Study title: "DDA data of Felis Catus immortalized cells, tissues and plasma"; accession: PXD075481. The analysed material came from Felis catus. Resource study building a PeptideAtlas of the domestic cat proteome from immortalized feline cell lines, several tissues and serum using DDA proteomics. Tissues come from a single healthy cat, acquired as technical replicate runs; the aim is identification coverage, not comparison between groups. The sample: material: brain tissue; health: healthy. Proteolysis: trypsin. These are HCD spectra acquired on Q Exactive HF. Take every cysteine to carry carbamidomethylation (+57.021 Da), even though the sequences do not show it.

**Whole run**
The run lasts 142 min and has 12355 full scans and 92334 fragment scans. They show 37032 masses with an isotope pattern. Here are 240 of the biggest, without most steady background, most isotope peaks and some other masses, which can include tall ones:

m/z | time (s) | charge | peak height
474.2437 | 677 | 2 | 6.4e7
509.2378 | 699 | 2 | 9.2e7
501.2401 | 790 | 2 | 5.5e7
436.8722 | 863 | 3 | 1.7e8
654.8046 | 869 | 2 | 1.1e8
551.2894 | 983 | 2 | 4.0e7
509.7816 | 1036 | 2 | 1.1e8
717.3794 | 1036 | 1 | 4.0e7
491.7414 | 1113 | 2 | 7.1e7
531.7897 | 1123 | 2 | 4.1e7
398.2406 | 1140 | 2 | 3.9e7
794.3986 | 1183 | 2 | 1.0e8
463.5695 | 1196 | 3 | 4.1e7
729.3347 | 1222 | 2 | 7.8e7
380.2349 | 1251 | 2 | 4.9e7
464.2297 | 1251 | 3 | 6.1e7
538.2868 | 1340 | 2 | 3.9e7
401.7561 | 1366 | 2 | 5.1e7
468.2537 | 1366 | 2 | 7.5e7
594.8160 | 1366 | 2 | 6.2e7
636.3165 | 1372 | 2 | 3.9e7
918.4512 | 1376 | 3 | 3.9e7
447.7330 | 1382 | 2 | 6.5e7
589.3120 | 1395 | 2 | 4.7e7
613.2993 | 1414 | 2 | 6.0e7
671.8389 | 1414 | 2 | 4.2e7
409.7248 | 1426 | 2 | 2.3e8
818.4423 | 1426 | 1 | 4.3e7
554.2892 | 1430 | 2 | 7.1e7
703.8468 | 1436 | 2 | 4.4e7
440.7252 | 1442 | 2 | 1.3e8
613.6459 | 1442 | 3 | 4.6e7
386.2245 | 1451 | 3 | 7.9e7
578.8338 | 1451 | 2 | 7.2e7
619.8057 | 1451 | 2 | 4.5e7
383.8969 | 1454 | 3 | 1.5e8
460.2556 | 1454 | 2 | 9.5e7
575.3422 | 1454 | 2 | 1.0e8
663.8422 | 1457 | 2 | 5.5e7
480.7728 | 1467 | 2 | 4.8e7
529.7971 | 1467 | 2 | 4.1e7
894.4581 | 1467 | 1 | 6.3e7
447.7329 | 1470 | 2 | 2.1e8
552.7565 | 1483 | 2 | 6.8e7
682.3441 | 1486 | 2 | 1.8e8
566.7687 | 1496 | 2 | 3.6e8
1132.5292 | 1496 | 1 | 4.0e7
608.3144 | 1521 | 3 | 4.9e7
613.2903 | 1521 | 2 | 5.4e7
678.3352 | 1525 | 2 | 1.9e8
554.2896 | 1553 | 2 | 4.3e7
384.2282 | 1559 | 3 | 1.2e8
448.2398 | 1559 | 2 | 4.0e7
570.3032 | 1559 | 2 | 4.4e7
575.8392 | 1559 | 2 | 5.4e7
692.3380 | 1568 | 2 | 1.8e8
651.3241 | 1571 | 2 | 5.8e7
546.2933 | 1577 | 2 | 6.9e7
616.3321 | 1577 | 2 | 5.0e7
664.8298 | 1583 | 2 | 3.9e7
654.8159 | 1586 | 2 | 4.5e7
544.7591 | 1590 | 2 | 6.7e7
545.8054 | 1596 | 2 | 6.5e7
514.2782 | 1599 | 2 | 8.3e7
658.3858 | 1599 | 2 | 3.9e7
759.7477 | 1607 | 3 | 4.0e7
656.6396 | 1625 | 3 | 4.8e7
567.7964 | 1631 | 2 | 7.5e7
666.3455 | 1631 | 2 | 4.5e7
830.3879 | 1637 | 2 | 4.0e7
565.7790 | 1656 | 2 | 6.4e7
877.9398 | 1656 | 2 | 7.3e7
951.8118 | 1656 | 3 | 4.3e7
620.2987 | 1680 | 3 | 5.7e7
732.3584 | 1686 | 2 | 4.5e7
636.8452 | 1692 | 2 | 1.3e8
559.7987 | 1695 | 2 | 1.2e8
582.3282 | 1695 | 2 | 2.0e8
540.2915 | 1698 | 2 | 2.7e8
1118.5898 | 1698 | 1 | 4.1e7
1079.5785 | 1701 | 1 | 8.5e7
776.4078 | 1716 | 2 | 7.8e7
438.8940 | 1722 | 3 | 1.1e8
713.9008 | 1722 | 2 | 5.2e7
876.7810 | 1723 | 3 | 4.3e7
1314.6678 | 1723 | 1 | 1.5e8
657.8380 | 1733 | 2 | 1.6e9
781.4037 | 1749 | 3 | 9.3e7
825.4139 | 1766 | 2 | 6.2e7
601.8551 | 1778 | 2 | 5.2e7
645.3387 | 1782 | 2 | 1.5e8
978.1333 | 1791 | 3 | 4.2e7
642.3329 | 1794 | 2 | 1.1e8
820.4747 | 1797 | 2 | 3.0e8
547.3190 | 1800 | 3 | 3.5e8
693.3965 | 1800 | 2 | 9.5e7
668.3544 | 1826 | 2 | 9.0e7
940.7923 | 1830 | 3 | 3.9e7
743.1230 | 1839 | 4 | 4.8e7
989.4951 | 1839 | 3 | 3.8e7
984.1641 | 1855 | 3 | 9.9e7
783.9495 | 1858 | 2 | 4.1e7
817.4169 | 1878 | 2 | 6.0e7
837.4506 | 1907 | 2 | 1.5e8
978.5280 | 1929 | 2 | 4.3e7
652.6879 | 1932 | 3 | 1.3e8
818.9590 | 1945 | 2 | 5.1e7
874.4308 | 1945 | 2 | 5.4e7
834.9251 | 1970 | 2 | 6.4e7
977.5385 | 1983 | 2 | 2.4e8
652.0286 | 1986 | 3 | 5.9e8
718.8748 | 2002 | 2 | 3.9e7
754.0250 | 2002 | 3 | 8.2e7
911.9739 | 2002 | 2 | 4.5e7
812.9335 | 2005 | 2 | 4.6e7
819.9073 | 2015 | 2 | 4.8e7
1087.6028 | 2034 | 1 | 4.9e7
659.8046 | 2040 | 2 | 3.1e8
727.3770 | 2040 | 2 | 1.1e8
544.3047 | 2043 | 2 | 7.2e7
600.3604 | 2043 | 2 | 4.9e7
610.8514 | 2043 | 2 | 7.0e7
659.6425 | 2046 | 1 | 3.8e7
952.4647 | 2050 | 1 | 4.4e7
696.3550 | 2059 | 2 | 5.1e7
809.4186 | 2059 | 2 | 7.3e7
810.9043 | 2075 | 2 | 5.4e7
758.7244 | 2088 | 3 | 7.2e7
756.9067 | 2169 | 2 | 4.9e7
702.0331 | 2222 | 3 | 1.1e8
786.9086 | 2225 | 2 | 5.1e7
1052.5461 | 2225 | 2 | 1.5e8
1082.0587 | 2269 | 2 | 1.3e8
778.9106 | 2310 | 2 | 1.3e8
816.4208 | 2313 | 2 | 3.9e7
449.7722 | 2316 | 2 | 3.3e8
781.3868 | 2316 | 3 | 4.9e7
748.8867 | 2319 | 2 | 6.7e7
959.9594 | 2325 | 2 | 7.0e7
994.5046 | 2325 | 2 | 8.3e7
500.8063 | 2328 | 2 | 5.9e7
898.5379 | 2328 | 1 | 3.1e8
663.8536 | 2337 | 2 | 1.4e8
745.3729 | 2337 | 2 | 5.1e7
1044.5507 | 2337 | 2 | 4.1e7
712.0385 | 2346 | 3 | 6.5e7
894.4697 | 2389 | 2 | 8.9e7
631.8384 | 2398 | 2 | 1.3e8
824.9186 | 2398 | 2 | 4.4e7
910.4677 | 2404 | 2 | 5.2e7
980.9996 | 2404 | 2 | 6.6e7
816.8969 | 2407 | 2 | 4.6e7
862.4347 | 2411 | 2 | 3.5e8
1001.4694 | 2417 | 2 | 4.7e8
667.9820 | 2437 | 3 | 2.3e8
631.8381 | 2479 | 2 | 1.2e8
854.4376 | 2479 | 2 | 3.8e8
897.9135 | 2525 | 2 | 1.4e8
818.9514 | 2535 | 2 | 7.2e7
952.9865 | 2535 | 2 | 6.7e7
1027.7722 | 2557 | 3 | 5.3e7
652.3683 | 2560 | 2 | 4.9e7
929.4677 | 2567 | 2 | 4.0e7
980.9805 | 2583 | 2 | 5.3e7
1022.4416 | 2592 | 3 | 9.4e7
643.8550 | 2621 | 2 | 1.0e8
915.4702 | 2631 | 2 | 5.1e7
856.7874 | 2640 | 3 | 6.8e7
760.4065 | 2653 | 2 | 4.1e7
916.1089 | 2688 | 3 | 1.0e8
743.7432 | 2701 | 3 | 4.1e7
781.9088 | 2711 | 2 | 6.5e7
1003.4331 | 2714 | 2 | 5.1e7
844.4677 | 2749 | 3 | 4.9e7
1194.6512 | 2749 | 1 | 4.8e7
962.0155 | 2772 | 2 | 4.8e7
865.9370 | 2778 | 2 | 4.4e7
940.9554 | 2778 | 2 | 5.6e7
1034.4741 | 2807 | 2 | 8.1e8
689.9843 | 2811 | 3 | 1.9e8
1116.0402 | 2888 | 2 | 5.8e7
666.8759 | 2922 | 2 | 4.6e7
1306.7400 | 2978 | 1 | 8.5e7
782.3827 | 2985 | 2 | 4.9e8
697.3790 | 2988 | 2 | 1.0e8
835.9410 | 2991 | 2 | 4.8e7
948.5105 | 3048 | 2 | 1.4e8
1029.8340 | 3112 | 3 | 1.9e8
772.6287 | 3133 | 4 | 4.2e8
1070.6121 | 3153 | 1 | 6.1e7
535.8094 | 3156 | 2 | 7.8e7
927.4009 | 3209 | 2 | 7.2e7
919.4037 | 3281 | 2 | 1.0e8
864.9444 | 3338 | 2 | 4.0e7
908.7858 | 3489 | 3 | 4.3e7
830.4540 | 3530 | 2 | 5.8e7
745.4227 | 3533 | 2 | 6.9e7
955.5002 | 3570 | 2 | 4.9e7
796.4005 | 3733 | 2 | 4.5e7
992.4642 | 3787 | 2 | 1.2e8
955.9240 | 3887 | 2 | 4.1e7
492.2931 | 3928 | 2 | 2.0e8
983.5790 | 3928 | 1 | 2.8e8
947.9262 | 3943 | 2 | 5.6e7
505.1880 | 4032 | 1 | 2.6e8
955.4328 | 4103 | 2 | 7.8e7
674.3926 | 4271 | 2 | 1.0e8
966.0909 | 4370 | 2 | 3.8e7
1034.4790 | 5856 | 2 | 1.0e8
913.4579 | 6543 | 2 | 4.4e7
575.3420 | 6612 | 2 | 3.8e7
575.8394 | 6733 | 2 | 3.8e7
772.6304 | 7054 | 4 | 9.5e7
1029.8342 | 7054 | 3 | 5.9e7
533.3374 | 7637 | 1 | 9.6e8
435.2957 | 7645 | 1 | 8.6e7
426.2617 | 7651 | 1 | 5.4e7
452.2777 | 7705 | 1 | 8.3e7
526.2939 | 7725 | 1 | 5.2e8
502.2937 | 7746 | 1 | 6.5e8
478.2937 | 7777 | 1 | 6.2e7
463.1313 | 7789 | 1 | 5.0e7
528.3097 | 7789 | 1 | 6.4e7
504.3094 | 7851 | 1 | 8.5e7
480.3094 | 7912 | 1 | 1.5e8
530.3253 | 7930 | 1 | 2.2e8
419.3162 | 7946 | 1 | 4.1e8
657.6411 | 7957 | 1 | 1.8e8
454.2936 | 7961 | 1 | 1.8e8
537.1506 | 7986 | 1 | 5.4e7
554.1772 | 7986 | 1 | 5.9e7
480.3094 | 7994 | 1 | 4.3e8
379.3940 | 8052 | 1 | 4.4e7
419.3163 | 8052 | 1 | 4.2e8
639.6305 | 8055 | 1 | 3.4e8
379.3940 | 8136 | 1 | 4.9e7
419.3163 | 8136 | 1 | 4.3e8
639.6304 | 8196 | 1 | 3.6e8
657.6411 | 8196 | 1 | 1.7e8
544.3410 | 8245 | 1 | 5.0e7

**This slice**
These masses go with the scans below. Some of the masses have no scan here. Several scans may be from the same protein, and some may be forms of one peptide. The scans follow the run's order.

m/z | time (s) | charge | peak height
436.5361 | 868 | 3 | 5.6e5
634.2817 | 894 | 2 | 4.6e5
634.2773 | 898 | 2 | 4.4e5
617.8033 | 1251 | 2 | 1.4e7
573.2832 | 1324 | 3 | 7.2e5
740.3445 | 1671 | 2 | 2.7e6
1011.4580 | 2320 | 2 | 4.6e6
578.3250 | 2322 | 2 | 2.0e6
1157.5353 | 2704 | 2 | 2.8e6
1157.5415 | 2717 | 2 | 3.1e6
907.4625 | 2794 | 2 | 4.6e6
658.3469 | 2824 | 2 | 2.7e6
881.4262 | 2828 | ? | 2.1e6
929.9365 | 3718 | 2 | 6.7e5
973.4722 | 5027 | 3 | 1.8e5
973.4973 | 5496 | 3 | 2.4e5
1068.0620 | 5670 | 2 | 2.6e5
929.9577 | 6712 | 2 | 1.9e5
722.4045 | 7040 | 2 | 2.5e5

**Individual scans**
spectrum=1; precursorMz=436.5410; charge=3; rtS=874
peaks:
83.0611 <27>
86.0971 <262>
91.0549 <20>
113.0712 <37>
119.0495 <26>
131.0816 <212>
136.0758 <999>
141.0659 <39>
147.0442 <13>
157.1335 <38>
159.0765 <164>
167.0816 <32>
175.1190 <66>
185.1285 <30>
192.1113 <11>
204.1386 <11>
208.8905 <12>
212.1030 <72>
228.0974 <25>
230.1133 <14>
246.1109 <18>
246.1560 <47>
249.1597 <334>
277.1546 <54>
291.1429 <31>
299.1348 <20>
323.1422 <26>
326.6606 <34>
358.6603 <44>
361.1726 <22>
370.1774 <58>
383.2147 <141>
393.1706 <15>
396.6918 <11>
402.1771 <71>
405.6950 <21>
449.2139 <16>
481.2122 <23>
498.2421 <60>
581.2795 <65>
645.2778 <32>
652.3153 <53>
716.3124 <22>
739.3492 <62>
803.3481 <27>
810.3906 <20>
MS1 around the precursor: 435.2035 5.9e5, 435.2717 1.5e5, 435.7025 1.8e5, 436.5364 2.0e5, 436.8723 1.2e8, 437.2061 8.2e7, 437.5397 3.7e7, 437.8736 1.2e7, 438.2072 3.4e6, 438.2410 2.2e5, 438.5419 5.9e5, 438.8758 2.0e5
Best hit: [Acetyl]-VCPVSENPHAR (confidence 0.90)
Source protein: Uncharacterized protein (A0ABI7VUN8)
Explained peaks:
175.1190 → y1+
192.1113 → y3++
246.1560 → y2+
383.2147 → y3+
396.6918 → y7-H2O++
405.6950 → y7++
498.2421 → b4+
810.3906 → y7+

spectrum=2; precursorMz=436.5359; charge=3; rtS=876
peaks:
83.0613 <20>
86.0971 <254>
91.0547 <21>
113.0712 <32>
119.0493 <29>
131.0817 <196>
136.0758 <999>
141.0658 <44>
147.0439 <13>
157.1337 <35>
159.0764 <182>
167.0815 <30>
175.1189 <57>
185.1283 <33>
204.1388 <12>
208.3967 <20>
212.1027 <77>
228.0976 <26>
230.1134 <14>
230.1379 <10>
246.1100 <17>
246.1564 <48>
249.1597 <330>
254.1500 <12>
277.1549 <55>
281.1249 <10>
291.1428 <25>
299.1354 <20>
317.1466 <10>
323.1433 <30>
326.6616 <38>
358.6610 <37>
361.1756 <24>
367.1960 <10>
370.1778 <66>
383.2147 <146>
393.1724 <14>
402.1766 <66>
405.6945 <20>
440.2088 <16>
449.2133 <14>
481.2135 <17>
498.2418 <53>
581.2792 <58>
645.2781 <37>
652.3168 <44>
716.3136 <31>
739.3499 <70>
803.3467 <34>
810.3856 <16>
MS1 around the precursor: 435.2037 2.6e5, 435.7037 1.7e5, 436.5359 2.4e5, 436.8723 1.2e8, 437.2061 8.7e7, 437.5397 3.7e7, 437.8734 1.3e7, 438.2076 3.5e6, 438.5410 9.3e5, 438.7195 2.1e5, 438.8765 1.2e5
The same precursor as scan 1 and at about the same time. Shared peaks include scan 1's b4+, y1+, y2+, y3+, y7+ and y7++.
Best hit: [Acetyl]-VCPVSENPHAR (confidence 0.85)
Source protein: Uncharacterized protein (A0ABI7VUN8)
Explained peaks:
175.1189 → y1+
246.1564 → y2+
383.2147 → y3+
405.6945 → y7++
498.2418 → b4+
810.3856 → y7+

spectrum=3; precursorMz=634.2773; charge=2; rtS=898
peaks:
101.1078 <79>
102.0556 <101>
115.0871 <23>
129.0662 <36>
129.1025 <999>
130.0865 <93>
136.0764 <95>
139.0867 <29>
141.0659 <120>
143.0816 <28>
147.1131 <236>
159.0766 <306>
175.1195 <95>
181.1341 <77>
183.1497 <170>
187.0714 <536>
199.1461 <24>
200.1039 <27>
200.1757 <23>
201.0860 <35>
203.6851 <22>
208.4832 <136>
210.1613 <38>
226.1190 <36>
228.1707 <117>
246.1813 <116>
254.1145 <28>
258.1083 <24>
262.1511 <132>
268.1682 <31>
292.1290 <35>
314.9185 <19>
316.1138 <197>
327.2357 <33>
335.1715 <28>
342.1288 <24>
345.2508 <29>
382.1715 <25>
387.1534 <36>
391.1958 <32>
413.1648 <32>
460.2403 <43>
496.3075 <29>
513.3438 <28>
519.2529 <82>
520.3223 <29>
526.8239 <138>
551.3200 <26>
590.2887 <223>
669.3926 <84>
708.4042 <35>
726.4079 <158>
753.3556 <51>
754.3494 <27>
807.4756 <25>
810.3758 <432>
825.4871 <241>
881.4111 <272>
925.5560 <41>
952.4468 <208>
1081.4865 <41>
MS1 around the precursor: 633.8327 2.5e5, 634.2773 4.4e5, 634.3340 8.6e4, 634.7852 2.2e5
Best hit: GEEAAGYAQESR (confidence 0.99)
Source protein: CaM kinase like vesicle associated (CAMKV, A0ABI7ZD31)
Explained peaks:
102.0556 → immonium E
115.0871 → internal-AA-CO
129.0662 → internal-AG
136.0764 → immonium Y
143.0816 → internal-AA
159.0766 → a2+
175.1195 → y1+
187.0714 → b2+
200.1039 → internal-AQ
201.0860 → internal-EA
258.1083 → internal-QE
262.1511 → y2+
292.1290 → internal-AGY
316.1138 → b3+
387.1534 → b4+
391.1958 → y3+
519.2529 → y4+
590.2887 → y5+
753.3556 → y6+
810.3758 → y7+
881.4111 → y8+
952.4468 → y9+
1081.4865 → y10+

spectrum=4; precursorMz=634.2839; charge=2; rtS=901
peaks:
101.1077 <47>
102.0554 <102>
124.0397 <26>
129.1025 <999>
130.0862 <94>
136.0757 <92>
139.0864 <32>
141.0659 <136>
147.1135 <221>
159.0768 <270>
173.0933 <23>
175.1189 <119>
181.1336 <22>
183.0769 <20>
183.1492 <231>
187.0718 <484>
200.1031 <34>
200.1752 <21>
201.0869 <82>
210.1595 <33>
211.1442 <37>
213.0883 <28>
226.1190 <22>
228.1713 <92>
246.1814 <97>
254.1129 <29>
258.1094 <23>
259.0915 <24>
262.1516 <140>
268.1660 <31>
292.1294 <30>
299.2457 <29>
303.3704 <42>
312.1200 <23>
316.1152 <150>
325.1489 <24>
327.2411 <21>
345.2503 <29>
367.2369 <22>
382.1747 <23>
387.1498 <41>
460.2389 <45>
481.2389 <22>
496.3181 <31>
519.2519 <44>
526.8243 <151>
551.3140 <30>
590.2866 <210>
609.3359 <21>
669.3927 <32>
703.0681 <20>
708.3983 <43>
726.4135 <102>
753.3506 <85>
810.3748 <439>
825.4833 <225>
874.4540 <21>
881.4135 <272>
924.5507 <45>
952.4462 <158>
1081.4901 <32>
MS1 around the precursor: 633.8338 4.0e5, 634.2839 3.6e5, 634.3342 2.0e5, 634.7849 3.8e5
Same precursor as scan 3 and at about the same time. Shared peaks include scan 3's y2+, y4+, y5+, y6+, y7+, y8+, y9+ and y10+.
Best hit: GEEAAGYAQESR (confidence 0.99)
Source protein: CaM kinase like vesicle associated (CAMKV, A0ABI7ZD31)
Explained peaks:
102.0554 → immonium E
136.0757 → immonium Y
159.0768 → a2+
173.0933 → internal-EA-CO
175.1189 → y1+
183.0769 → internal-EA-H2O
187.0718 → b2+
200.1031 → internal-AQ
201.0869 → internal-EA
258.1094 → internal-QE
259.0915 → internal-EE
262.1516 → y2+
292.1294 → internal-AGY
316.1152 → b3+
387.1498 → b4+
519.2519 → y4+
590.2866 → y5+
753.3506 → y6+
810.3748 → y7+
881.4135 → y8+
952.4462 → y9+
1081.4901 → y10+

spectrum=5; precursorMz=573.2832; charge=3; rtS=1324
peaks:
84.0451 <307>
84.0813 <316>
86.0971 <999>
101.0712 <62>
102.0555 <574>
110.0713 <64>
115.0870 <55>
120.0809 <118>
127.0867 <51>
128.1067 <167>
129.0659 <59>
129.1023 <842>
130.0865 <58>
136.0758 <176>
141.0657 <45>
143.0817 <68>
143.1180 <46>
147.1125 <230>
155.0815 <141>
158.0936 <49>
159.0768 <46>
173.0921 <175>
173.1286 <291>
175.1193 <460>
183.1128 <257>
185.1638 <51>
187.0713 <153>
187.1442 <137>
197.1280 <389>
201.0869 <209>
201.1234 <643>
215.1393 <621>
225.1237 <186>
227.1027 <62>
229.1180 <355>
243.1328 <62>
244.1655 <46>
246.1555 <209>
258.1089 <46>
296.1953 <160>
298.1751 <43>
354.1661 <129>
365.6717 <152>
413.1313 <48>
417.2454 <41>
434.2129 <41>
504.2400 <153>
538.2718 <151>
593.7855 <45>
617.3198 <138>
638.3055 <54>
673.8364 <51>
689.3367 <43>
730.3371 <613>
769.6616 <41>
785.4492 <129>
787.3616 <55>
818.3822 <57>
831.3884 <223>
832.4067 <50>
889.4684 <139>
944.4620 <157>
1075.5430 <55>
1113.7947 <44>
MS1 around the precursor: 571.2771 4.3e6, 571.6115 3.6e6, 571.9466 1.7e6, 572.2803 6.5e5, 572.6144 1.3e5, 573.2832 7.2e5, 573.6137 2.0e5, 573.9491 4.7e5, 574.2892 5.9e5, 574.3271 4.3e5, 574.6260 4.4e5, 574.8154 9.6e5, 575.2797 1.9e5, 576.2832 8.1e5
Best hit: ELEAAEGEGSKAELER (confidence 0.95)
Source protein: Hsp90 co-chaperone Cdc37 (CDC37, A0ABI8AJE7)
Explained peaks:
84.0451 → immonium E-H2O
84.0813 → immonium K-NH3
86.0971 → immonium L/I
102.0555 → a1+
158.0936 → y1-NH3+
175.1193 → y1+
215.1393 → a2+
225.1237 → b2-H2O+
243.1328 → b2+
258.1089 → internal-AEG
354.1661 → b3-H2O+
417.2454 → y3+
538.2718 → y10++
593.7855 → y11-H2O++
617.3198 → y5+
638.3055 → y12++
673.8364 → y13++
889.4684 → y8+
1075.5430 → y10+
Probably co-isolated: VTLTPEEEAR, 2+, precursor 572.80. Ions: b2+ 201.1234, y2+ 246.1555, y4+ 504.2400, y6+ 730.3371, y7+ 831.3884, y8+ 944.4620

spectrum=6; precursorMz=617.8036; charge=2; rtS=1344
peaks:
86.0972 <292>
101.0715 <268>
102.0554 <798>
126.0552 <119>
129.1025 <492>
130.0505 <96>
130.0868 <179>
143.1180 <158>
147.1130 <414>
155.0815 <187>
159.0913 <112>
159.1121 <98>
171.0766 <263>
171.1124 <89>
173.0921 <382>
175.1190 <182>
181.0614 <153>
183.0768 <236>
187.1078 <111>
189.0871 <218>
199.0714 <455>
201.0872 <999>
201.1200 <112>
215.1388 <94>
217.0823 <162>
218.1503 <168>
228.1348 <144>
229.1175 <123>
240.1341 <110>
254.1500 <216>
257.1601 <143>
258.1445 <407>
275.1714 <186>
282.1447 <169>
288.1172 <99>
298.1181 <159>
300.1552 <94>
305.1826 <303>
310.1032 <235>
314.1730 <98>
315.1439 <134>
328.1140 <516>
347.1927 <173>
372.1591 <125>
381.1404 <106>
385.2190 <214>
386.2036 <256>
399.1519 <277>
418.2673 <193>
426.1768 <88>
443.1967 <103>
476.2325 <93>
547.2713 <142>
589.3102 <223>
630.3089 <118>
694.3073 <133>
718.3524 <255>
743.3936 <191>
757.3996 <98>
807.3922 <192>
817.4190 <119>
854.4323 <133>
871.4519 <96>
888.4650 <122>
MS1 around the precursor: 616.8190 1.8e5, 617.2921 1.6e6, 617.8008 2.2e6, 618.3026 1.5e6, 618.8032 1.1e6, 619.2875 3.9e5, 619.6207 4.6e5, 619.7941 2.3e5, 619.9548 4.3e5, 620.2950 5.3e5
Best hit: EAVQLM[Oxidation]AEAEK (confidence 0.99)
Source protein: NSF attachment protein beta (NAPB, A0ABI7VX53)
Explained peaks:
86.0972 → immonium L/I
101.0715 → immonium Q
102.0554 → a1+
129.1025 → y1-H2O+
130.0868 → y1-NH3+
147.1130 → y1+
173.0921 → a2+
183.0768 → b2-H2O+
201.0872 → b2+
258.1445 → y2-H2O+
282.1447 → b3-H2O+
300.1552 → b3+
347.1927 → y3+
476.2325 → y4+
547.2713 → y5+
630.3089 → y6-CH4SO+
694.3073 → y6+
743.3936 → y7-CH4SO+
807.3922 → y7+
871.4519 → y8-CH4SO+

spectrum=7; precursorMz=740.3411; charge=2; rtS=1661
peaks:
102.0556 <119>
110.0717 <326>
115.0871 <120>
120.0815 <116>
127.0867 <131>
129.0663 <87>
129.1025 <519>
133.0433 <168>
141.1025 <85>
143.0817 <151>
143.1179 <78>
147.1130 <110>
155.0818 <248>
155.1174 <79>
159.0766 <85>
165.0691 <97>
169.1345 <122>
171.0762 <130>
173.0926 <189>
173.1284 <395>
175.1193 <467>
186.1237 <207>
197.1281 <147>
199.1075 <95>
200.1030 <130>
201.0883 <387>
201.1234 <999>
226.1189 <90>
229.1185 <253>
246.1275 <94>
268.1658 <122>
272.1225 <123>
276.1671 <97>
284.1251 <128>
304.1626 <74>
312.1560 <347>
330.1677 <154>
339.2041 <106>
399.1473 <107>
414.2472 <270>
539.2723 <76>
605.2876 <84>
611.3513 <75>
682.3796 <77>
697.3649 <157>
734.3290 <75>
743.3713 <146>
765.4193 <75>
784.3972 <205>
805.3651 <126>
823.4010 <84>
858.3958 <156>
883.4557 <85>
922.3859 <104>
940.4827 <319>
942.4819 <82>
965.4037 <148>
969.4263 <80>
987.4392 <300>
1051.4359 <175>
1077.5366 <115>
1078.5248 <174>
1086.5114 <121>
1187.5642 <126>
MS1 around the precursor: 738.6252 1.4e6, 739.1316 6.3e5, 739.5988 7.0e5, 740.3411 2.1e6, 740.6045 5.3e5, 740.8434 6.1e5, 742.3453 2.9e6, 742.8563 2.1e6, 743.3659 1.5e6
Best hit: DITVEDM[Oxidation]NELER (confidence 0.99)
Source protein: Cyclin-like domain-containing protein (CCNY, A0ABI7XYP7)
Explained peaks:
102.0556 → immonium E
175.1193 → y1+
201.1234 → a2+
229.1185 → b2+
304.1626 → y2+
312.1560 → b3-H2O+
330.1677 → b3+
743.3713 → y6-CH4SO+
858.3958 → y7-CH4SO+
922.3859 → y7+
987.4392 → y8-CH4SO+
1051.4359 → y8+
1086.5114 → y9-CH4SO+

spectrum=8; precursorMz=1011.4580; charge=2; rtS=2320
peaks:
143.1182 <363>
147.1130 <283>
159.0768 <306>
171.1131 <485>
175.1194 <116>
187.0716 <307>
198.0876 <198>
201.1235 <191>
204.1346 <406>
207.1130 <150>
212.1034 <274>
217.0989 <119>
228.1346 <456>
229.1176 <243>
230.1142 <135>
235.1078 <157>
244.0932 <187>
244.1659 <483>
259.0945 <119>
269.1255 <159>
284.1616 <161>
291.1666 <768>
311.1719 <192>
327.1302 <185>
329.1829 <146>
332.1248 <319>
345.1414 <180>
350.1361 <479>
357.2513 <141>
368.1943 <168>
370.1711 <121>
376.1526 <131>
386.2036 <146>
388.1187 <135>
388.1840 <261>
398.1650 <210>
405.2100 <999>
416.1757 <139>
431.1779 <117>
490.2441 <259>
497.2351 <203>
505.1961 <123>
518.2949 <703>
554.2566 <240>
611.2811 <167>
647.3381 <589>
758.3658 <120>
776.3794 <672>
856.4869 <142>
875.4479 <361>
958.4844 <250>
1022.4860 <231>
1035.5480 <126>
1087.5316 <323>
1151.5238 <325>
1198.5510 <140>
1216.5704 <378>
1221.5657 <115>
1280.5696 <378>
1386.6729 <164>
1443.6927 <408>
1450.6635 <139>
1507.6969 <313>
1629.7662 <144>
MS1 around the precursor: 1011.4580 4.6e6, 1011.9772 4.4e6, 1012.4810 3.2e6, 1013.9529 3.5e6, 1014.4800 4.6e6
Best hit: VAGTGEGGLEEM[Oxidation]VEELNSGK (confidence 0.99)
Source protein: Drebrin like (A0ABI7X7M6)
Explained peaks:
143.1182 → a2+
147.1130 → y1+
159.0768 → internal-GT
171.1131 → b2+
187.0716 → internal-GE
201.1235 → internal-VE-CO
204.1346 → y2+
212.1034 → internal-AGT-H2O
228.1346 → b3+
229.1176 → internal-VE
230.1142 → internal-AGT
244.0932 → internal-GEG
259.0945 → internal-EE
291.1666 → y3+
311.1719 → b4-H2O+
329.1829 → b4+
345.1414 → internal-GTGE
368.1943 → b5-H2O+
376.1526 → internal-EM[Oxidation]V
386.2036 → b5+
388.1840 → y4-NH3+
405.2100 → y4+
497.2351 → b6-H2O+
505.1961 → internal-EEM[Oxidation]V
518.2949 → y5+
554.2566 → b7-H2O+
611.2811 → b8-H2O+
647.3381 → y6+
758.3658 → y7-H2O+
776.3794 → y7+
875.4479 → y8+
958.4844 → y9-CH4SO+
1022.4860 → y9+
1087.5316 → y10-CH4SO+
1151.5238 → y10+
1216.5704 → y11-CH4SO+
1280.5696 → y11+
1386.6729 → y13-CH4SO+
1443.6927 → y14-CH4SO+
1450.6635 → y13+
1507.6969 → y14+
1629.7662 → y16-CH4SO+

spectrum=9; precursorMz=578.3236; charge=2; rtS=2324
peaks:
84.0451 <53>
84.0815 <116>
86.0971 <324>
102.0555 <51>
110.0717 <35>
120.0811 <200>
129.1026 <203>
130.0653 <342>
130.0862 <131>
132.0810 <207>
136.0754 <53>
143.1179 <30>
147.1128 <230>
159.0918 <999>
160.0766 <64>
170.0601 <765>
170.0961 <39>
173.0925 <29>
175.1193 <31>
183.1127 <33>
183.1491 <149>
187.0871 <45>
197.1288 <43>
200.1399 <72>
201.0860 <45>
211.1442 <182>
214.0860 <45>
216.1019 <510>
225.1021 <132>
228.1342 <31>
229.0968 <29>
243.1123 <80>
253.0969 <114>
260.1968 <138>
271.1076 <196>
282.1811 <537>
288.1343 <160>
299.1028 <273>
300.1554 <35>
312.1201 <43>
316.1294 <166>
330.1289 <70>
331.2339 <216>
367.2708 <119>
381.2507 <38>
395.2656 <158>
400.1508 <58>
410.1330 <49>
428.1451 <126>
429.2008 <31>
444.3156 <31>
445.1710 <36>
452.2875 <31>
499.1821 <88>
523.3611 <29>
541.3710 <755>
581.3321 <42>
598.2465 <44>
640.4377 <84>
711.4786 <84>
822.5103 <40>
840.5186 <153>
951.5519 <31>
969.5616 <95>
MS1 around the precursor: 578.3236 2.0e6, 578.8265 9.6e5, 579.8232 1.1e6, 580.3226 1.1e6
Best hit: WEEAVPLALK (confidence 0.99)
Source protein: Leukotriene A(4) hydrolase (LTA4H, A0ABI7XWI5)
Explained peaks:
84.0451 → immonium E-H2O
84.0815 → immonium K-NH3
86.0971 → immonium L/I
102.0555 → immonium E
129.1026 → y1-H2O+
130.0862 → y1-NH3+
147.1128 → y1+
159.0918 → immonium W
260.1968 → y2+
282.1811 → internal-PLA
288.1343 → a2+
300.1554 → internal-EAV
312.1201 → internal-EEA-H2O
316.1294 → b2+
330.1289 → internal-EEA
331.2339 → y3+
381.2507 → internal-AVPL
395.2656 → internal-PLAL
429.2008 → internal-EEAV
444.3156 → y4+
445.1710 → b3+
541.3710 → y5+
640.4377 → y6+
711.4786 → y7+
822.5103 → y8-H2O+
840.5186 → y8+
951.5519 → y9-H2O+
969.5616 → y9+

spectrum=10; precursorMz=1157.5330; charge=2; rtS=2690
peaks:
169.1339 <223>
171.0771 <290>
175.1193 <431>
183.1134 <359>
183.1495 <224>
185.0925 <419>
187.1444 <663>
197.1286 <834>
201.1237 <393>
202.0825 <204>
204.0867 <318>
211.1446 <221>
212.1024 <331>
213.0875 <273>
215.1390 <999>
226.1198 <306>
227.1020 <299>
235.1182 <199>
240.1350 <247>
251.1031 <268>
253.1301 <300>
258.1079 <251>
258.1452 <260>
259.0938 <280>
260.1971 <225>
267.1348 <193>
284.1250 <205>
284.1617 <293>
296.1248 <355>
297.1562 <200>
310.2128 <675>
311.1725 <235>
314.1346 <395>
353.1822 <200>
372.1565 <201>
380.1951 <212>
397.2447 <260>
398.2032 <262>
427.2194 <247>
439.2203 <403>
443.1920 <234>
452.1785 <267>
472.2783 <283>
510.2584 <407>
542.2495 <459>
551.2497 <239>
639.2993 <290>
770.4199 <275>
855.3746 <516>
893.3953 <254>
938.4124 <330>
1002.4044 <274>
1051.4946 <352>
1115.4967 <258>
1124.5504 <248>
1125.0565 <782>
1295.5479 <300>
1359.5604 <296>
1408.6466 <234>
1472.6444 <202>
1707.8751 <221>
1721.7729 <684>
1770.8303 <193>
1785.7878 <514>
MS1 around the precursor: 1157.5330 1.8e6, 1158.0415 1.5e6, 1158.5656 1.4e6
Best hit: ITLSNPSELDELM[Oxidation]SEEAYEK (confidence 0.99)
Source protein: Glycine cleavage system H protein (GCSH, A0ABI7WT39)
Explained peaks:
187.1444 → a2+
197.1286 → b2-H2O+
215.1390 → b2+
258.1452 → y2-H2O+
296.1248 → internal-PSE-H2O
310.2128 → b3-H2O+
314.1346 → internal-PSE
397.2447 → b4-H2O+
427.2194 → internal-PSEL
439.2203 → y3+
510.2584 → y4+
542.2495 → internal-PSELD
639.2993 → y5+
855.3746 → y7+
893.3953 → y15++
938.4124 → y8-CH4SO+
1002.4044 → y8+
1051.4946 → y9-CH4SO+
1115.4967 → y9+
1359.5604 → y11+
1408.6466 → y12-CH4SO+
1472.6444 → y12+
1721.7729 → y15-CH4SO+
1785.7878 → y15+

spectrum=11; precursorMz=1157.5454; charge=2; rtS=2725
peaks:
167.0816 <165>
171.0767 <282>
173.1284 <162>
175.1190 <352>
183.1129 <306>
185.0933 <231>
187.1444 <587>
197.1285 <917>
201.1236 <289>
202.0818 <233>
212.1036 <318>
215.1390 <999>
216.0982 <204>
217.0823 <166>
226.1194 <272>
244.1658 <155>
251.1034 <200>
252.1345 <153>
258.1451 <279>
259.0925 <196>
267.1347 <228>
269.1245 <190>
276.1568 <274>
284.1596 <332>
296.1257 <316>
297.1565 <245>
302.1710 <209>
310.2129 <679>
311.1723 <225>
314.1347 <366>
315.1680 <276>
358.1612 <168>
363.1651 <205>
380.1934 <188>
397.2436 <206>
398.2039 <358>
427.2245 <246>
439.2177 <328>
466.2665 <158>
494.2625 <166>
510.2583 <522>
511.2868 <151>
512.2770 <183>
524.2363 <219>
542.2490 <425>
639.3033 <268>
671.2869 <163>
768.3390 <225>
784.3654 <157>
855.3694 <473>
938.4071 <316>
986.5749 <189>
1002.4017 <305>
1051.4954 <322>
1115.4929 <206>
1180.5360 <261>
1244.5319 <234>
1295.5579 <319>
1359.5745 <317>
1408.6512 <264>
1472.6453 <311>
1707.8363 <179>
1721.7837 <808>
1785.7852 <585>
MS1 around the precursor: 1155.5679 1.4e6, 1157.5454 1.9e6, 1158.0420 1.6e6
The same precursor as scan 10. Recurring here: scan 10's y4+, y5+, y7+, y8+, y9+, y11+, y12+ and y15+.
Best hit: ITLSNPSELDELM[Oxidation]SEEAYEK (confidence 0.99)
Source protein: Glycine cleavage system H protein (GCSH, A0ABI7WT39)
Explained peaks:
167.0816 → internal-PS-H2O
173.1284 → internal-LS-CO
183.1129 → internal-LS-H2O
185.0933 → internal-PS
187.1444 → a2+
197.1285 → b2-H2O+
201.1236 → internal-LS
202.0818 → internal-SN
212.1036 → internal-NP
215.1390 → b2+
217.0823 → internal-SE
258.1451 → y2-H2O+
259.0925 → internal-EE
276.1568 → y2+
284.1596 → internal-TLS-H2O
296.1257 → internal-PSE-H2O
297.1565 → internal-LSN-H2O
302.1710 → internal-TLS
310.2129 → b3-H2O+
314.1347 → internal-PSE
315.1680 → internal-LSN
358.1612 → internal-ELD
397.2436 → b4-H2O+
439.2177 → y3+
510.2583 → y4+
511.2868 → b5-H2O+
512.2770 → b5-NH3+
542.2490 → internal-PSELD
639.3033 → y5+
671.2869 → y11-H2O++
768.3390 → y6+
855.3694 → y7+
938.4071 → y8-CH4SO+
1002.4017 → y8+
1051.4954 → y9-CH4SO+
1115.4929 → y9+
1180.5360 → y10-CH4SO+
1244.5319 → y10+
1295.5579 → y11-CH4SO+
1359.5745 → y11+
1408.6512 → y12-CH4SO+
1472.6453 → y12+
1721.7837 → y15-CH4SO+
1785.7852 → y15+

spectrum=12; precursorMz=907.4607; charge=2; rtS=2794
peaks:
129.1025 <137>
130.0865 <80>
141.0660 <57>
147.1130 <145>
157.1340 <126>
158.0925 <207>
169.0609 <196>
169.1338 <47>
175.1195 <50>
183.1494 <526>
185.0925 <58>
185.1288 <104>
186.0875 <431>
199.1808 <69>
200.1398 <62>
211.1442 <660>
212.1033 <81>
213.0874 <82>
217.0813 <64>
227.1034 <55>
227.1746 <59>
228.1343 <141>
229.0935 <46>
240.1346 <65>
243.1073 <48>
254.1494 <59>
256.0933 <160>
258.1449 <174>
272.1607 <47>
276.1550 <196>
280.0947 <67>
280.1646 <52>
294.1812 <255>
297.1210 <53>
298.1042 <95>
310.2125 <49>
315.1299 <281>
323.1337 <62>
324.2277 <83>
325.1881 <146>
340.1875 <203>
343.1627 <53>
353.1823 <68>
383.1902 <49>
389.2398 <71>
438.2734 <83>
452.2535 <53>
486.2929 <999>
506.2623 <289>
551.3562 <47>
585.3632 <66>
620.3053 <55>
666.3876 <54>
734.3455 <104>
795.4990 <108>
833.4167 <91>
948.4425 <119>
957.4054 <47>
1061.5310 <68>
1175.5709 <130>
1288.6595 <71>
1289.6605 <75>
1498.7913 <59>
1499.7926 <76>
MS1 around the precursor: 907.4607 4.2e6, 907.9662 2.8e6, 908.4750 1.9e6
Best hit: ALSENQDFNPLVPLEK (confidence 0.99)
Source protein: Prothrombin (F2, A0ABI7XSQ2)
Explained peaks:
129.1025 → y1-H2O+
130.0865 → y1-NH3+
147.1130 → y1+
157.1340 → a2+
185.1288 → b2+
254.1494 → b3-H2O+
258.1449 → y2-H2O+
272.1607 → b3+
276.1550 → y2+
310.2125 → internal-PLV
325.1881 → internal-NPL
340.1875 → internal-PLE
383.1902 → b4-H2O+
389.2398 → y3+
486.2929 → y4+
585.3632 → y5+
795.4990 → y7+
Probably co-isolated: NAEPLINLDVNNPDFK, 2+, precursor 906.95. Ions: b2+ 186.0875, y2+ 294.1812, b3+ 315.1299, y4+ 506.2623, y5+ 620.3053, y6+ 734.3455, y7+ 833.4167, y8+ 948.4425, y9+ 1061.5310, y10+ 1175.5709, y11+ 1288.6595, y13+ 1498.7913

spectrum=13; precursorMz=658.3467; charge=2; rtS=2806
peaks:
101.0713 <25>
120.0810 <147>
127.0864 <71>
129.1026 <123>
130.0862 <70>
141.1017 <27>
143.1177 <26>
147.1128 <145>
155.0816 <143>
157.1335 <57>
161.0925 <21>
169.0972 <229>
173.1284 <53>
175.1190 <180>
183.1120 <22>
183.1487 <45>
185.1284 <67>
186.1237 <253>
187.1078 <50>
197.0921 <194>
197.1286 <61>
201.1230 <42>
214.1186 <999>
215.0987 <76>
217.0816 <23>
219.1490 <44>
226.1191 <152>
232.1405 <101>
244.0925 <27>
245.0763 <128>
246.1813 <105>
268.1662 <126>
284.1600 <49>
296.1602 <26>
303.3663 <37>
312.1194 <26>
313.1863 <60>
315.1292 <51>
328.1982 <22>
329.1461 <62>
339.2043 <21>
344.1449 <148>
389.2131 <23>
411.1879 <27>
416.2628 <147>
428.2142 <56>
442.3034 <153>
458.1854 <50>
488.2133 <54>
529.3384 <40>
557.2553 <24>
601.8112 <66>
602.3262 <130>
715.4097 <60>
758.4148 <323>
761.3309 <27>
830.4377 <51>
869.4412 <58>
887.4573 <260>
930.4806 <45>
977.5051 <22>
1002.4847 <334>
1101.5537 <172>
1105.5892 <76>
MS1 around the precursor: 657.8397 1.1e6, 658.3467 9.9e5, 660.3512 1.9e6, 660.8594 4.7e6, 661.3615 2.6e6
Best hit: IPGAFDWSPVVK (confidence 0.99)
Source protein: Nicotinamide N-methyltransferase (NNMT, A0ABI7ZDY4)
Explained peaks:
120.0810 → immonium F
129.1026 → y1-H2O+
130.0862 → y1-NH3+
147.1128 → y1+
183.1487 → a2+
246.1813 → y2+
268.1662 → b3+
339.2043 → b4+
442.3034 → y4+
529.3384 → y5+
601.8112 → y11++
715.4097 → y6+
830.4377 → y7+
977.5051 → y8+
1105.5892 → y10+
Probably co-isolated: VNVDEVGGEALGR, 2+, precursor 657.84. Ions: y1+ 175.1190, b2+ 214.1186, y2+ 232.1405, b3+ 313.1863, y4+ 416.2628, b4+ 428.2142, b5+ 557.2553, y6+ 602.3262, y8+ 758.4148, y9+ 887.4573, y10+ 1002.4847, y11+ 1101.5537

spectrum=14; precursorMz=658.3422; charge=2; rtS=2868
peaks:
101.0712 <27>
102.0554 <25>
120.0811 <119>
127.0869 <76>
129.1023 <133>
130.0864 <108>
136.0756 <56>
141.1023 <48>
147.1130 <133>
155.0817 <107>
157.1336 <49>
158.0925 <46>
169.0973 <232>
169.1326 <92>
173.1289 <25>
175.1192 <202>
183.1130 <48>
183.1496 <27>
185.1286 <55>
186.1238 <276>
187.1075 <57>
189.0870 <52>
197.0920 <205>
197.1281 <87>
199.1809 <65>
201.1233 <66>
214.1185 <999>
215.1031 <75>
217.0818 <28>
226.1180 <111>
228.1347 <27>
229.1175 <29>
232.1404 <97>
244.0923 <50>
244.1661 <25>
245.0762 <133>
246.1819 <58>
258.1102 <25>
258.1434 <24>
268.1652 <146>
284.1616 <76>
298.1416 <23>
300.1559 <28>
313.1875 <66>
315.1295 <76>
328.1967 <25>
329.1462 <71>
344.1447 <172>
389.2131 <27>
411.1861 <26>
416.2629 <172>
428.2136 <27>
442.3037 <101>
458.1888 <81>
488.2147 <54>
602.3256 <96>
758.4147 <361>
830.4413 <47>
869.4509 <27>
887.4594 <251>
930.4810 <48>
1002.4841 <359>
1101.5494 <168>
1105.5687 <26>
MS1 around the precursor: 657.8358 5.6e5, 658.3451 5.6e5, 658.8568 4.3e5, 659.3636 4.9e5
Best hit: VNVDEVGGEALGR as its M+1 isotope (confidence 0.90)
Source protein: Hemoglobin subunit beta-A/B (HBB, P07412) (or a close relative)
Explained peaks:
102.0554 → immonium E
157.1336 → internal-AL-CO
158.0925 → y1-NH3+
175.1192 → y1+
185.1286 → internal-AL
186.1238 → a2+
187.1075 → internal-VD-CO
197.0920 → b2-NH3+
201.1233 → internal-EV-CO
214.1185 → b2+
215.1031 → internal-VD
217.0818 → internal-DE-CO
229.1175 → internal-EV
232.1404 → y2+
244.0923 → internal-GGE
245.0762 → internal-DE
258.1102 → internal-GEA
313.1875 → b3+
315.1295 → internal-GGEA
328.1967 → y3-NH3+
329.1462 → internal-NVD
344.1447 → internal-VDE
411.1861 → b4-NH3+
416.2629 → y4+
428.2136 → b4+
458.1888 → internal-NVDE
602.3256 → y6+
758.4147 → y8+
869.4509 → y9-H2O+
887.4594 → y9+
1002.4841 → y10+
1101.5494 → y11+

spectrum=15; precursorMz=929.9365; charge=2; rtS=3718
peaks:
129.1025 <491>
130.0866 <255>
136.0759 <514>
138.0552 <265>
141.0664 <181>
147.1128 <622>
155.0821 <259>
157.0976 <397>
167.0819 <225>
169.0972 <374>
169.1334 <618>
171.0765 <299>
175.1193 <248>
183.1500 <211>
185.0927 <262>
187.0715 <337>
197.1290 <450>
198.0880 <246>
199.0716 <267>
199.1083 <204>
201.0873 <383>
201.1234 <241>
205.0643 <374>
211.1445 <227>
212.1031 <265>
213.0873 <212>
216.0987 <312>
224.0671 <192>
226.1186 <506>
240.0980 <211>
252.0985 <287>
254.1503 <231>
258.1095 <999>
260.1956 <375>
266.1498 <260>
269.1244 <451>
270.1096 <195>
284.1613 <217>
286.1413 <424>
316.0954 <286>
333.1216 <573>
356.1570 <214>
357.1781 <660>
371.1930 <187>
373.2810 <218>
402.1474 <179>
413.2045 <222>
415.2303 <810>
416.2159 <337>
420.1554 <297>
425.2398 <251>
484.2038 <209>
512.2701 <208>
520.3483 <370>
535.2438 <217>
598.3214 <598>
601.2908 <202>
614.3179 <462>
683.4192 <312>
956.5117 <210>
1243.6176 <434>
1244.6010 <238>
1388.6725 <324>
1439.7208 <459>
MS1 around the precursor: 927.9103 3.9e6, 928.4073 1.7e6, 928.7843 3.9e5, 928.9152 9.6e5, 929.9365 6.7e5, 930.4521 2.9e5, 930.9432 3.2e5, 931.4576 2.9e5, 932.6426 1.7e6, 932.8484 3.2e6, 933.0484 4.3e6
Best hit: M[Oxidation]GQSPVGDDCLYFLLK (confidence 0.99)
Source protein: Nicotinamide N-methyltransferase (NNMT, A0ABI7ZDY4)
Explained peaks:
129.1025 → y1-H2O+
130.0866 → y1-NH3+
136.0759 → immonium Y
141.0664 → b2-CH4SO+
147.1128 → y1+
205.0643 → b2+
254.1503 → internal-PVG
260.1956 → y2+
266.1498 → internal-SPV-H2O
269.1244 → b3-CH4SO+
284.1613 → internal-SPV
316.0954 → b3-NH3+
333.1216 → b3+
356.1570 → b4-CH4SO+
373.2810 → y3+
402.1474 → b4-H2O+
420.1554 → b4+
484.2038 → internal-PVGDD
520.3483 → y4+
683.4192 → y5+
1243.6176 → y10+
1439.7208 → y12+

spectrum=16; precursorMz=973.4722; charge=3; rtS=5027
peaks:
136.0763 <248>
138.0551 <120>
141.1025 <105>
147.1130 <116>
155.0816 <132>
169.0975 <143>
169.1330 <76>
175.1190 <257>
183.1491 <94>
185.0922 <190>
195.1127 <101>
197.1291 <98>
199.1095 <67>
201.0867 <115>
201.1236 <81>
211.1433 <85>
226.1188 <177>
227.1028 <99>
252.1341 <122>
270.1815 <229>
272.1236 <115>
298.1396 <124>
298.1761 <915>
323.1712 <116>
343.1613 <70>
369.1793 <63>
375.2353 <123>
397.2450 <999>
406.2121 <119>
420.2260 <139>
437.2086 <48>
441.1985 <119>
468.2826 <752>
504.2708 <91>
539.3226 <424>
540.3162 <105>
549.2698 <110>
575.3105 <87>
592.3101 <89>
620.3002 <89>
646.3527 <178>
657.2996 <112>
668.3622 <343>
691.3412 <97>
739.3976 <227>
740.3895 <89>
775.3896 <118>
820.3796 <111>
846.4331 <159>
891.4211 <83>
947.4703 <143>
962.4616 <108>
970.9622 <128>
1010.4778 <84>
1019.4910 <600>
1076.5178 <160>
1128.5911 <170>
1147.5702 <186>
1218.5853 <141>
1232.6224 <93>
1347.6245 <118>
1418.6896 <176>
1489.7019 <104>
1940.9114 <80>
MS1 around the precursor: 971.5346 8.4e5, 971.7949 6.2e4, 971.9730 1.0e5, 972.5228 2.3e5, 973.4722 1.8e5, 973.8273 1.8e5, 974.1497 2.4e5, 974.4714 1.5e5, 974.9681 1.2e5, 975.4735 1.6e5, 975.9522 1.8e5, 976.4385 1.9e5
Best hit: [Acetyl]-AALVAAEAAAPPGPAEAAEAAETAEAAELSR (confidence 0.99)
Source protein: Dynein axonemal assembly factor 5 (DNAAF5, A0ABI7W9I7)
Explained peaks:
141.1025 → internal-AP-CO
155.0816 → internal-PG
169.0975 → internal-AP
175.1190 → y1+
185.0922 → b2+
195.1127 → internal-PP
201.0867 → internal-AE
201.1236 → internal-LS
226.1188 → internal-GPA
252.1341 → internal-PPG
270.1815 → a3+
272.1236 → internal-AAE
298.1396 → internal-PAE
298.1761 → b3+
323.1712 → internal-APPG
343.1613 → internal-AAEA
369.1793 → internal-PAEA
375.2353 → y3+
397.2450 → b4+
420.2260 → internal-PPGPA
468.2826 → b5+
504.2708 → y4+
539.3226 → b6+
549.2698 → internal-PPGPAE
575.3105 → y5+
646.3527 → y6+
668.3622 → b7+
739.3976 → b8+
775.3896 → y7+
846.4331 → y8+
947.4703 → y9+
962.4616 → y20-NH3++
970.9622 → y20++
1010.4778 → y21-H2O++
1019.4910 → y21++
1076.5178 → y10+
1147.5702 → y11+
1218.5853 → y12+
1347.6245 → y13+
1418.6896 → y14+
1489.7019 → y15+
1940.9114 → y20+

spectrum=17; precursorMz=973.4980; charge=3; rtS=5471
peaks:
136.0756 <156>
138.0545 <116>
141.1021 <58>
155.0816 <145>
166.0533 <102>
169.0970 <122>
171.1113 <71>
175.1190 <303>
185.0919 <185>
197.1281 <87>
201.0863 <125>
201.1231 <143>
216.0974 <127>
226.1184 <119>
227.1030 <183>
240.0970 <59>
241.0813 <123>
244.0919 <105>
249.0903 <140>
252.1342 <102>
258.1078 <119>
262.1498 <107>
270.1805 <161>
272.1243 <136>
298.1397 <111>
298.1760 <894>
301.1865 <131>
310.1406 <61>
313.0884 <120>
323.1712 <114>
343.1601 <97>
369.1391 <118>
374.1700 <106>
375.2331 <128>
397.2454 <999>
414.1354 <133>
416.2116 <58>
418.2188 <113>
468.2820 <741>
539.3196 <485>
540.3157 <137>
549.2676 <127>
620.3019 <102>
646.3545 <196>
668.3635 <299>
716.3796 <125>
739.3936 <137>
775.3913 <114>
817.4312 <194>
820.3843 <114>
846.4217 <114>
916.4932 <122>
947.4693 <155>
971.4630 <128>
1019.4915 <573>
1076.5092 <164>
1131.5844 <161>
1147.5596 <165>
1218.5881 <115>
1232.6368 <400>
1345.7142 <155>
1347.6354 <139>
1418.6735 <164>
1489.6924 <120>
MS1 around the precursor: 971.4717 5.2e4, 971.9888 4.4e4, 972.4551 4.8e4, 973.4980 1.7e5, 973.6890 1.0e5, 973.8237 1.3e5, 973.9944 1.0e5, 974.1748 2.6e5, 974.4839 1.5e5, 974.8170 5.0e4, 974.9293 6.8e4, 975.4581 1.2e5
Same precursor as scan 16, but 7 min later. Shared peaks include scan 16's y9+, y10+, y11+, y12+, y13+, y14+, y15+ and y21++.
Best hit: [Acetyl]-AALVAAEAAAPPGPAEAAEAAETAEAAELSR (confidence 0.99)
Source protein: Dynein axonemal assembly factor 5 (DNAAF5, A0ABI7W9I7)
Explained peaks:
141.1021 → internal-AP-CO
155.0816 → internal-PG
169.0970 → internal-AP
171.1113 → internal-VA
175.1190 → y1+
185.0919 → b2+
201.0863 → internal-AE
201.1231 → internal-LS
226.1184 → internal-GPA
252.1342 → internal-PPG
262.1498 → y2+
270.1805 → a3+
272.1243 → internal-AAE
298.1397 → internal-PAE
298.1760 → b3+
323.1712 → internal-APPG
343.1601 → internal-AAEA
375.2331 → y3+
397.2454 → b4+
468.2820 → b5+
539.3196 → b6+
549.2676 → internal-PPGPAE
646.3545 → y6+
668.3635 → b7+
739.3936 → b8+
775.3913 → y7+
846.4217 → y8+
947.4693 → y9+
1019.4915 → y21++
1076.5092 → y10+
1147.5596 → y11+
1218.5881 → y12+
1347.6354 → y13+
1418.6735 → y14+
1489.6924 → y15+
Probably co-isolated: EEQSQITSQVTGQIGWR, 2+, precursor 973.98. Ions: y3+ 418.2188, y6+ 716.3796, y7+ 817.4312, y8+ 916.4932, y10+ 1131.5844, y11+ 1232.6368, y12+ 1345.7142

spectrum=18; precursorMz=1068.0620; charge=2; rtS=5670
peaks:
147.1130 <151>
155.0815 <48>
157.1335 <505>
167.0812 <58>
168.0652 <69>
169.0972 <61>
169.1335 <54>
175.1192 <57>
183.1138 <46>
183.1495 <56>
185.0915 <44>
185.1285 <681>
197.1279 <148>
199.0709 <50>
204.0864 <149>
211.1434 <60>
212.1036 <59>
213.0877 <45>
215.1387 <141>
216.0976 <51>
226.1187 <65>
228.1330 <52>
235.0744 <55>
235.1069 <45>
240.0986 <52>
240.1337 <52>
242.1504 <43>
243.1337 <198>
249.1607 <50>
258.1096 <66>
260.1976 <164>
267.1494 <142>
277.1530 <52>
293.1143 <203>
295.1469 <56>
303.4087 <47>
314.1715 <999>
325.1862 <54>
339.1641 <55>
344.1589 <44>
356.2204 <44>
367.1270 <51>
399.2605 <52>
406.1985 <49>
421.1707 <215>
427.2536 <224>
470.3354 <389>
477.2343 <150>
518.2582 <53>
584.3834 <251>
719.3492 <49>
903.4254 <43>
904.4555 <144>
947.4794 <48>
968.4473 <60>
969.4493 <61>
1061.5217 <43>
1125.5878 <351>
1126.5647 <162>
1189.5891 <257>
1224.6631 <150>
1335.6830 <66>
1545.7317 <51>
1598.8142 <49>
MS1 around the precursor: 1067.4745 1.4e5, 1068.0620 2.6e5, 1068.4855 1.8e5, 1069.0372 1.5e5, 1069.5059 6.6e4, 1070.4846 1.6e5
Best hit: AIEIYEQVGANTM[Oxidation]DNPLLK (confidence 0.90)
Source protein: NSF attachment protein beta (NAPB, A0ABI7VX53)
Explained peaks:
147.1130 → y1+
157.1335 → a2+
183.1495 → internal-PL-CO
185.1285 → b2+
211.1434 → internal-PL
212.1036 → internal-NP
215.1387 → internal-IE-CO
216.0976 → internal-NT
228.1330 → internal-QV
240.0986 → internal-EQ-H2O
243.1337 → internal-IE
249.1607 → internal-IY-CO
258.1096 → internal-EQ
260.1976 → y2+
277.1530 → internal-IY
293.1143 → internal-YE
314.1715 → b3+
325.1862 → internal-NPL
344.1589 → internal-GANT
356.2204 → internal-IEI
399.2605 → a4+
406.1985 → internal-EIY
421.1707 → internal-YEQ
427.2536 → b4+
470.3354 → y4+
584.3834 → y5+
719.3492 → b6+
947.4794 → y8+
1061.5217 → y9+
1125.5878 → y11-CH4SO+
1189.5891 → y11+
1224.6631 → y12-CH4SO+
1545.7317 → y14+

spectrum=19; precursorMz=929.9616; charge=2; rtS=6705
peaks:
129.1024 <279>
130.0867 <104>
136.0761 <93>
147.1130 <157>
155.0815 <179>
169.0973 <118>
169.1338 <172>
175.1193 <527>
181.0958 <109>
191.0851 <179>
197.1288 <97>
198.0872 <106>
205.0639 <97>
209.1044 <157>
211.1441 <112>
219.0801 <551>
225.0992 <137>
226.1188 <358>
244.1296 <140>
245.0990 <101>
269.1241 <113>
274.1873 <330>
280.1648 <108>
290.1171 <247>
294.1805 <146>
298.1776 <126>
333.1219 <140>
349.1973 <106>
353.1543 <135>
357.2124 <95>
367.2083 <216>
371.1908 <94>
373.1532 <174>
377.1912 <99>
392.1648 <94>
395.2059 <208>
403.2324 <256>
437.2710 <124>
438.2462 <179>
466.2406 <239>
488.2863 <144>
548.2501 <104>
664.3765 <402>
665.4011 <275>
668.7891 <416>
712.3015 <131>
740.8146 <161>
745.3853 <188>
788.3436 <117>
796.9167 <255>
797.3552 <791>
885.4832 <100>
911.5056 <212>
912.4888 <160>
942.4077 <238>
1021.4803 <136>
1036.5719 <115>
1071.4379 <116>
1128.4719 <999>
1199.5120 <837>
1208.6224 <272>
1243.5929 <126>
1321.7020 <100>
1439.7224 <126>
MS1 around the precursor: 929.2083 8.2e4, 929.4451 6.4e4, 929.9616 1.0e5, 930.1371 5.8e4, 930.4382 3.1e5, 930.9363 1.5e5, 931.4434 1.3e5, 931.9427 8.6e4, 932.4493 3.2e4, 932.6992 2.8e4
The same precursor as scan 15, but 50 min later. Shared peaks include that scan's b2+, b3+, y1+, y10+ and y12+.
Best hit: M[Oxidation]GQSPVGDDCLYFLLK (confidence 0.90)
Source protein: Nicotinamide N-methyltransferase (NNMT, A0ABI7ZDY4)
Explained peaks:
129.1024 → y1-H2O+
130.0867 → y1-NH3+
136.0761 → immonium Y
147.1130 → y1+
205.0639 → b2+
269.1241 → b3-CH4SO+
333.1219 → b3+
1243.5929 → y10+
1439.7224 → y12+

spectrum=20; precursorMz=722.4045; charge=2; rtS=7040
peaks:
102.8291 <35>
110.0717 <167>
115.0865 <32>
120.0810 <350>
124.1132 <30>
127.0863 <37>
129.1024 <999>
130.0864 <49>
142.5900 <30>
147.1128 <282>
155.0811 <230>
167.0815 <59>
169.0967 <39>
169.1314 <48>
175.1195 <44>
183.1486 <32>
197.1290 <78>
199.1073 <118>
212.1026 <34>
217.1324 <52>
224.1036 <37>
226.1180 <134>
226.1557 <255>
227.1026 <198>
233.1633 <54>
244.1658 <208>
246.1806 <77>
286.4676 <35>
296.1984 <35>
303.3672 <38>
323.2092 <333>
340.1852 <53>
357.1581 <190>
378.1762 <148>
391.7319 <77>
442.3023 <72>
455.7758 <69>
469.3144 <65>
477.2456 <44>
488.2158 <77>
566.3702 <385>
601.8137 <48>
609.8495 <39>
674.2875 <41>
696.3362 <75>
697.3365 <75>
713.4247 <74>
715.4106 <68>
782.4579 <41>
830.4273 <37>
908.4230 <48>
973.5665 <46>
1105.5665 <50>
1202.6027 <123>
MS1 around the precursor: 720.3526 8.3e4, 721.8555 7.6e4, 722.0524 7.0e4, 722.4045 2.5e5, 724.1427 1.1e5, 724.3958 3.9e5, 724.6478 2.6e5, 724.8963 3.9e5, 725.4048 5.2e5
Against scan 13, the neutral mass is about 128.12 Da heavier. The peaks in common include scan 13's y1+, y2+, y4+, y6+, y10+ and y11++.
Best hit: KIPGAFDWSPVVK (confidence 0.99)
Source protein: Nicotinamide N-methyltransferase (NNMT, A0ABI7ZDY4)
Explained peaks:
120.0810 → immonium F
129.1024 → y1-H2O+
130.0864 → y1-NH3+
147.1128 → y1+
246.1806 → y2+
442.3023 → y4+
601.8137 → y11++
715.4106 → y6+
1105.5665 → y10+

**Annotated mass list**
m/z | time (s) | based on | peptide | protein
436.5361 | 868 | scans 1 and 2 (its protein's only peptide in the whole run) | [Acetyl]-VCPVSENPHAR | Uncharacterized protein (A0ABI7VUN8) (rests on one peptide)
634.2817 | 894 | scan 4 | GEEAAGYAQESR | CAMKV
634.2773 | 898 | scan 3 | GEEAAGYAQESR | CAMKV
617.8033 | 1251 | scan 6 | EAVQLM[Oxidation]AEAEK | NAPB
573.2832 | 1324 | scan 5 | ELEAAEGEGSKAELER | CDC37
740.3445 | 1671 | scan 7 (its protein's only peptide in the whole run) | DITVEDM[Oxidation]NELER | CCNY (rests on one peptide)
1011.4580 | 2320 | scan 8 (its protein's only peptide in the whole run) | VAGTGEGGLEEM[Oxidation]VEELNSGK | Drebrin like (A0ABI7X7M6) (rests on one peptide)
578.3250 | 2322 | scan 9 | WEEAVPLALK | LTA4H
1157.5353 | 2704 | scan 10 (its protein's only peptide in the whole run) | ITLSNPSELDELM[Oxidation]SEEAYEK | GCSH (rests on one peptide)
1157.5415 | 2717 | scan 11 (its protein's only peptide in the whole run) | ITLSNPSELDELM[Oxidation]SEEAYEK | GCSH (rests on one peptide)
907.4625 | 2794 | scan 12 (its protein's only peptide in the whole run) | ALSENQDFNPLVPLEK | Prothrombin (A0ABI7XSQ2) (rests on one peptide)
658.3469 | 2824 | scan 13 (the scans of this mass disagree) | IPGAFDWSPVVK | NNMT
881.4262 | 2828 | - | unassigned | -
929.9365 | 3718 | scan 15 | M[Oxidation]GQSPVGDDCLYFLLK | NNMT
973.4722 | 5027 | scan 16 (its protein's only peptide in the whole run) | [Acetyl]-AALVAAEAAAPPGPAEAAEAAETAEAAELSR | DNAAF5 (rests on one peptide)
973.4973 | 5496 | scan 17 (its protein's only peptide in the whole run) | [Acetyl]-AALVAAEAAAPPGPAEAAEAAETAEAAELSR | DNAAF5 (rests on one peptide)
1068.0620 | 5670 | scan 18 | AIEIYEQVGANTM[Oxidation]DNPLLK | NAPB
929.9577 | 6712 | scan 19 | M[Oxidation]GQSPVGDDCLYFLLK | NNMT
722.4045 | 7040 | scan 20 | KIPGAFDWSPVVK | NNMT

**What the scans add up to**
- Scans 6 and 18: 2 peptides of NSF attachment protein beta (NAPB, A0ABI7VX53). These scans cover residues 9-19 and 181-199 of its 281 residues.
- Scans 13, 15, 19 and 20: 3 peptides of Nicotinamide N-methyltransferase (NNMT, A0ABI7ZDY4). These scans cover residues 27-42 and 99-111 of its 263 residues.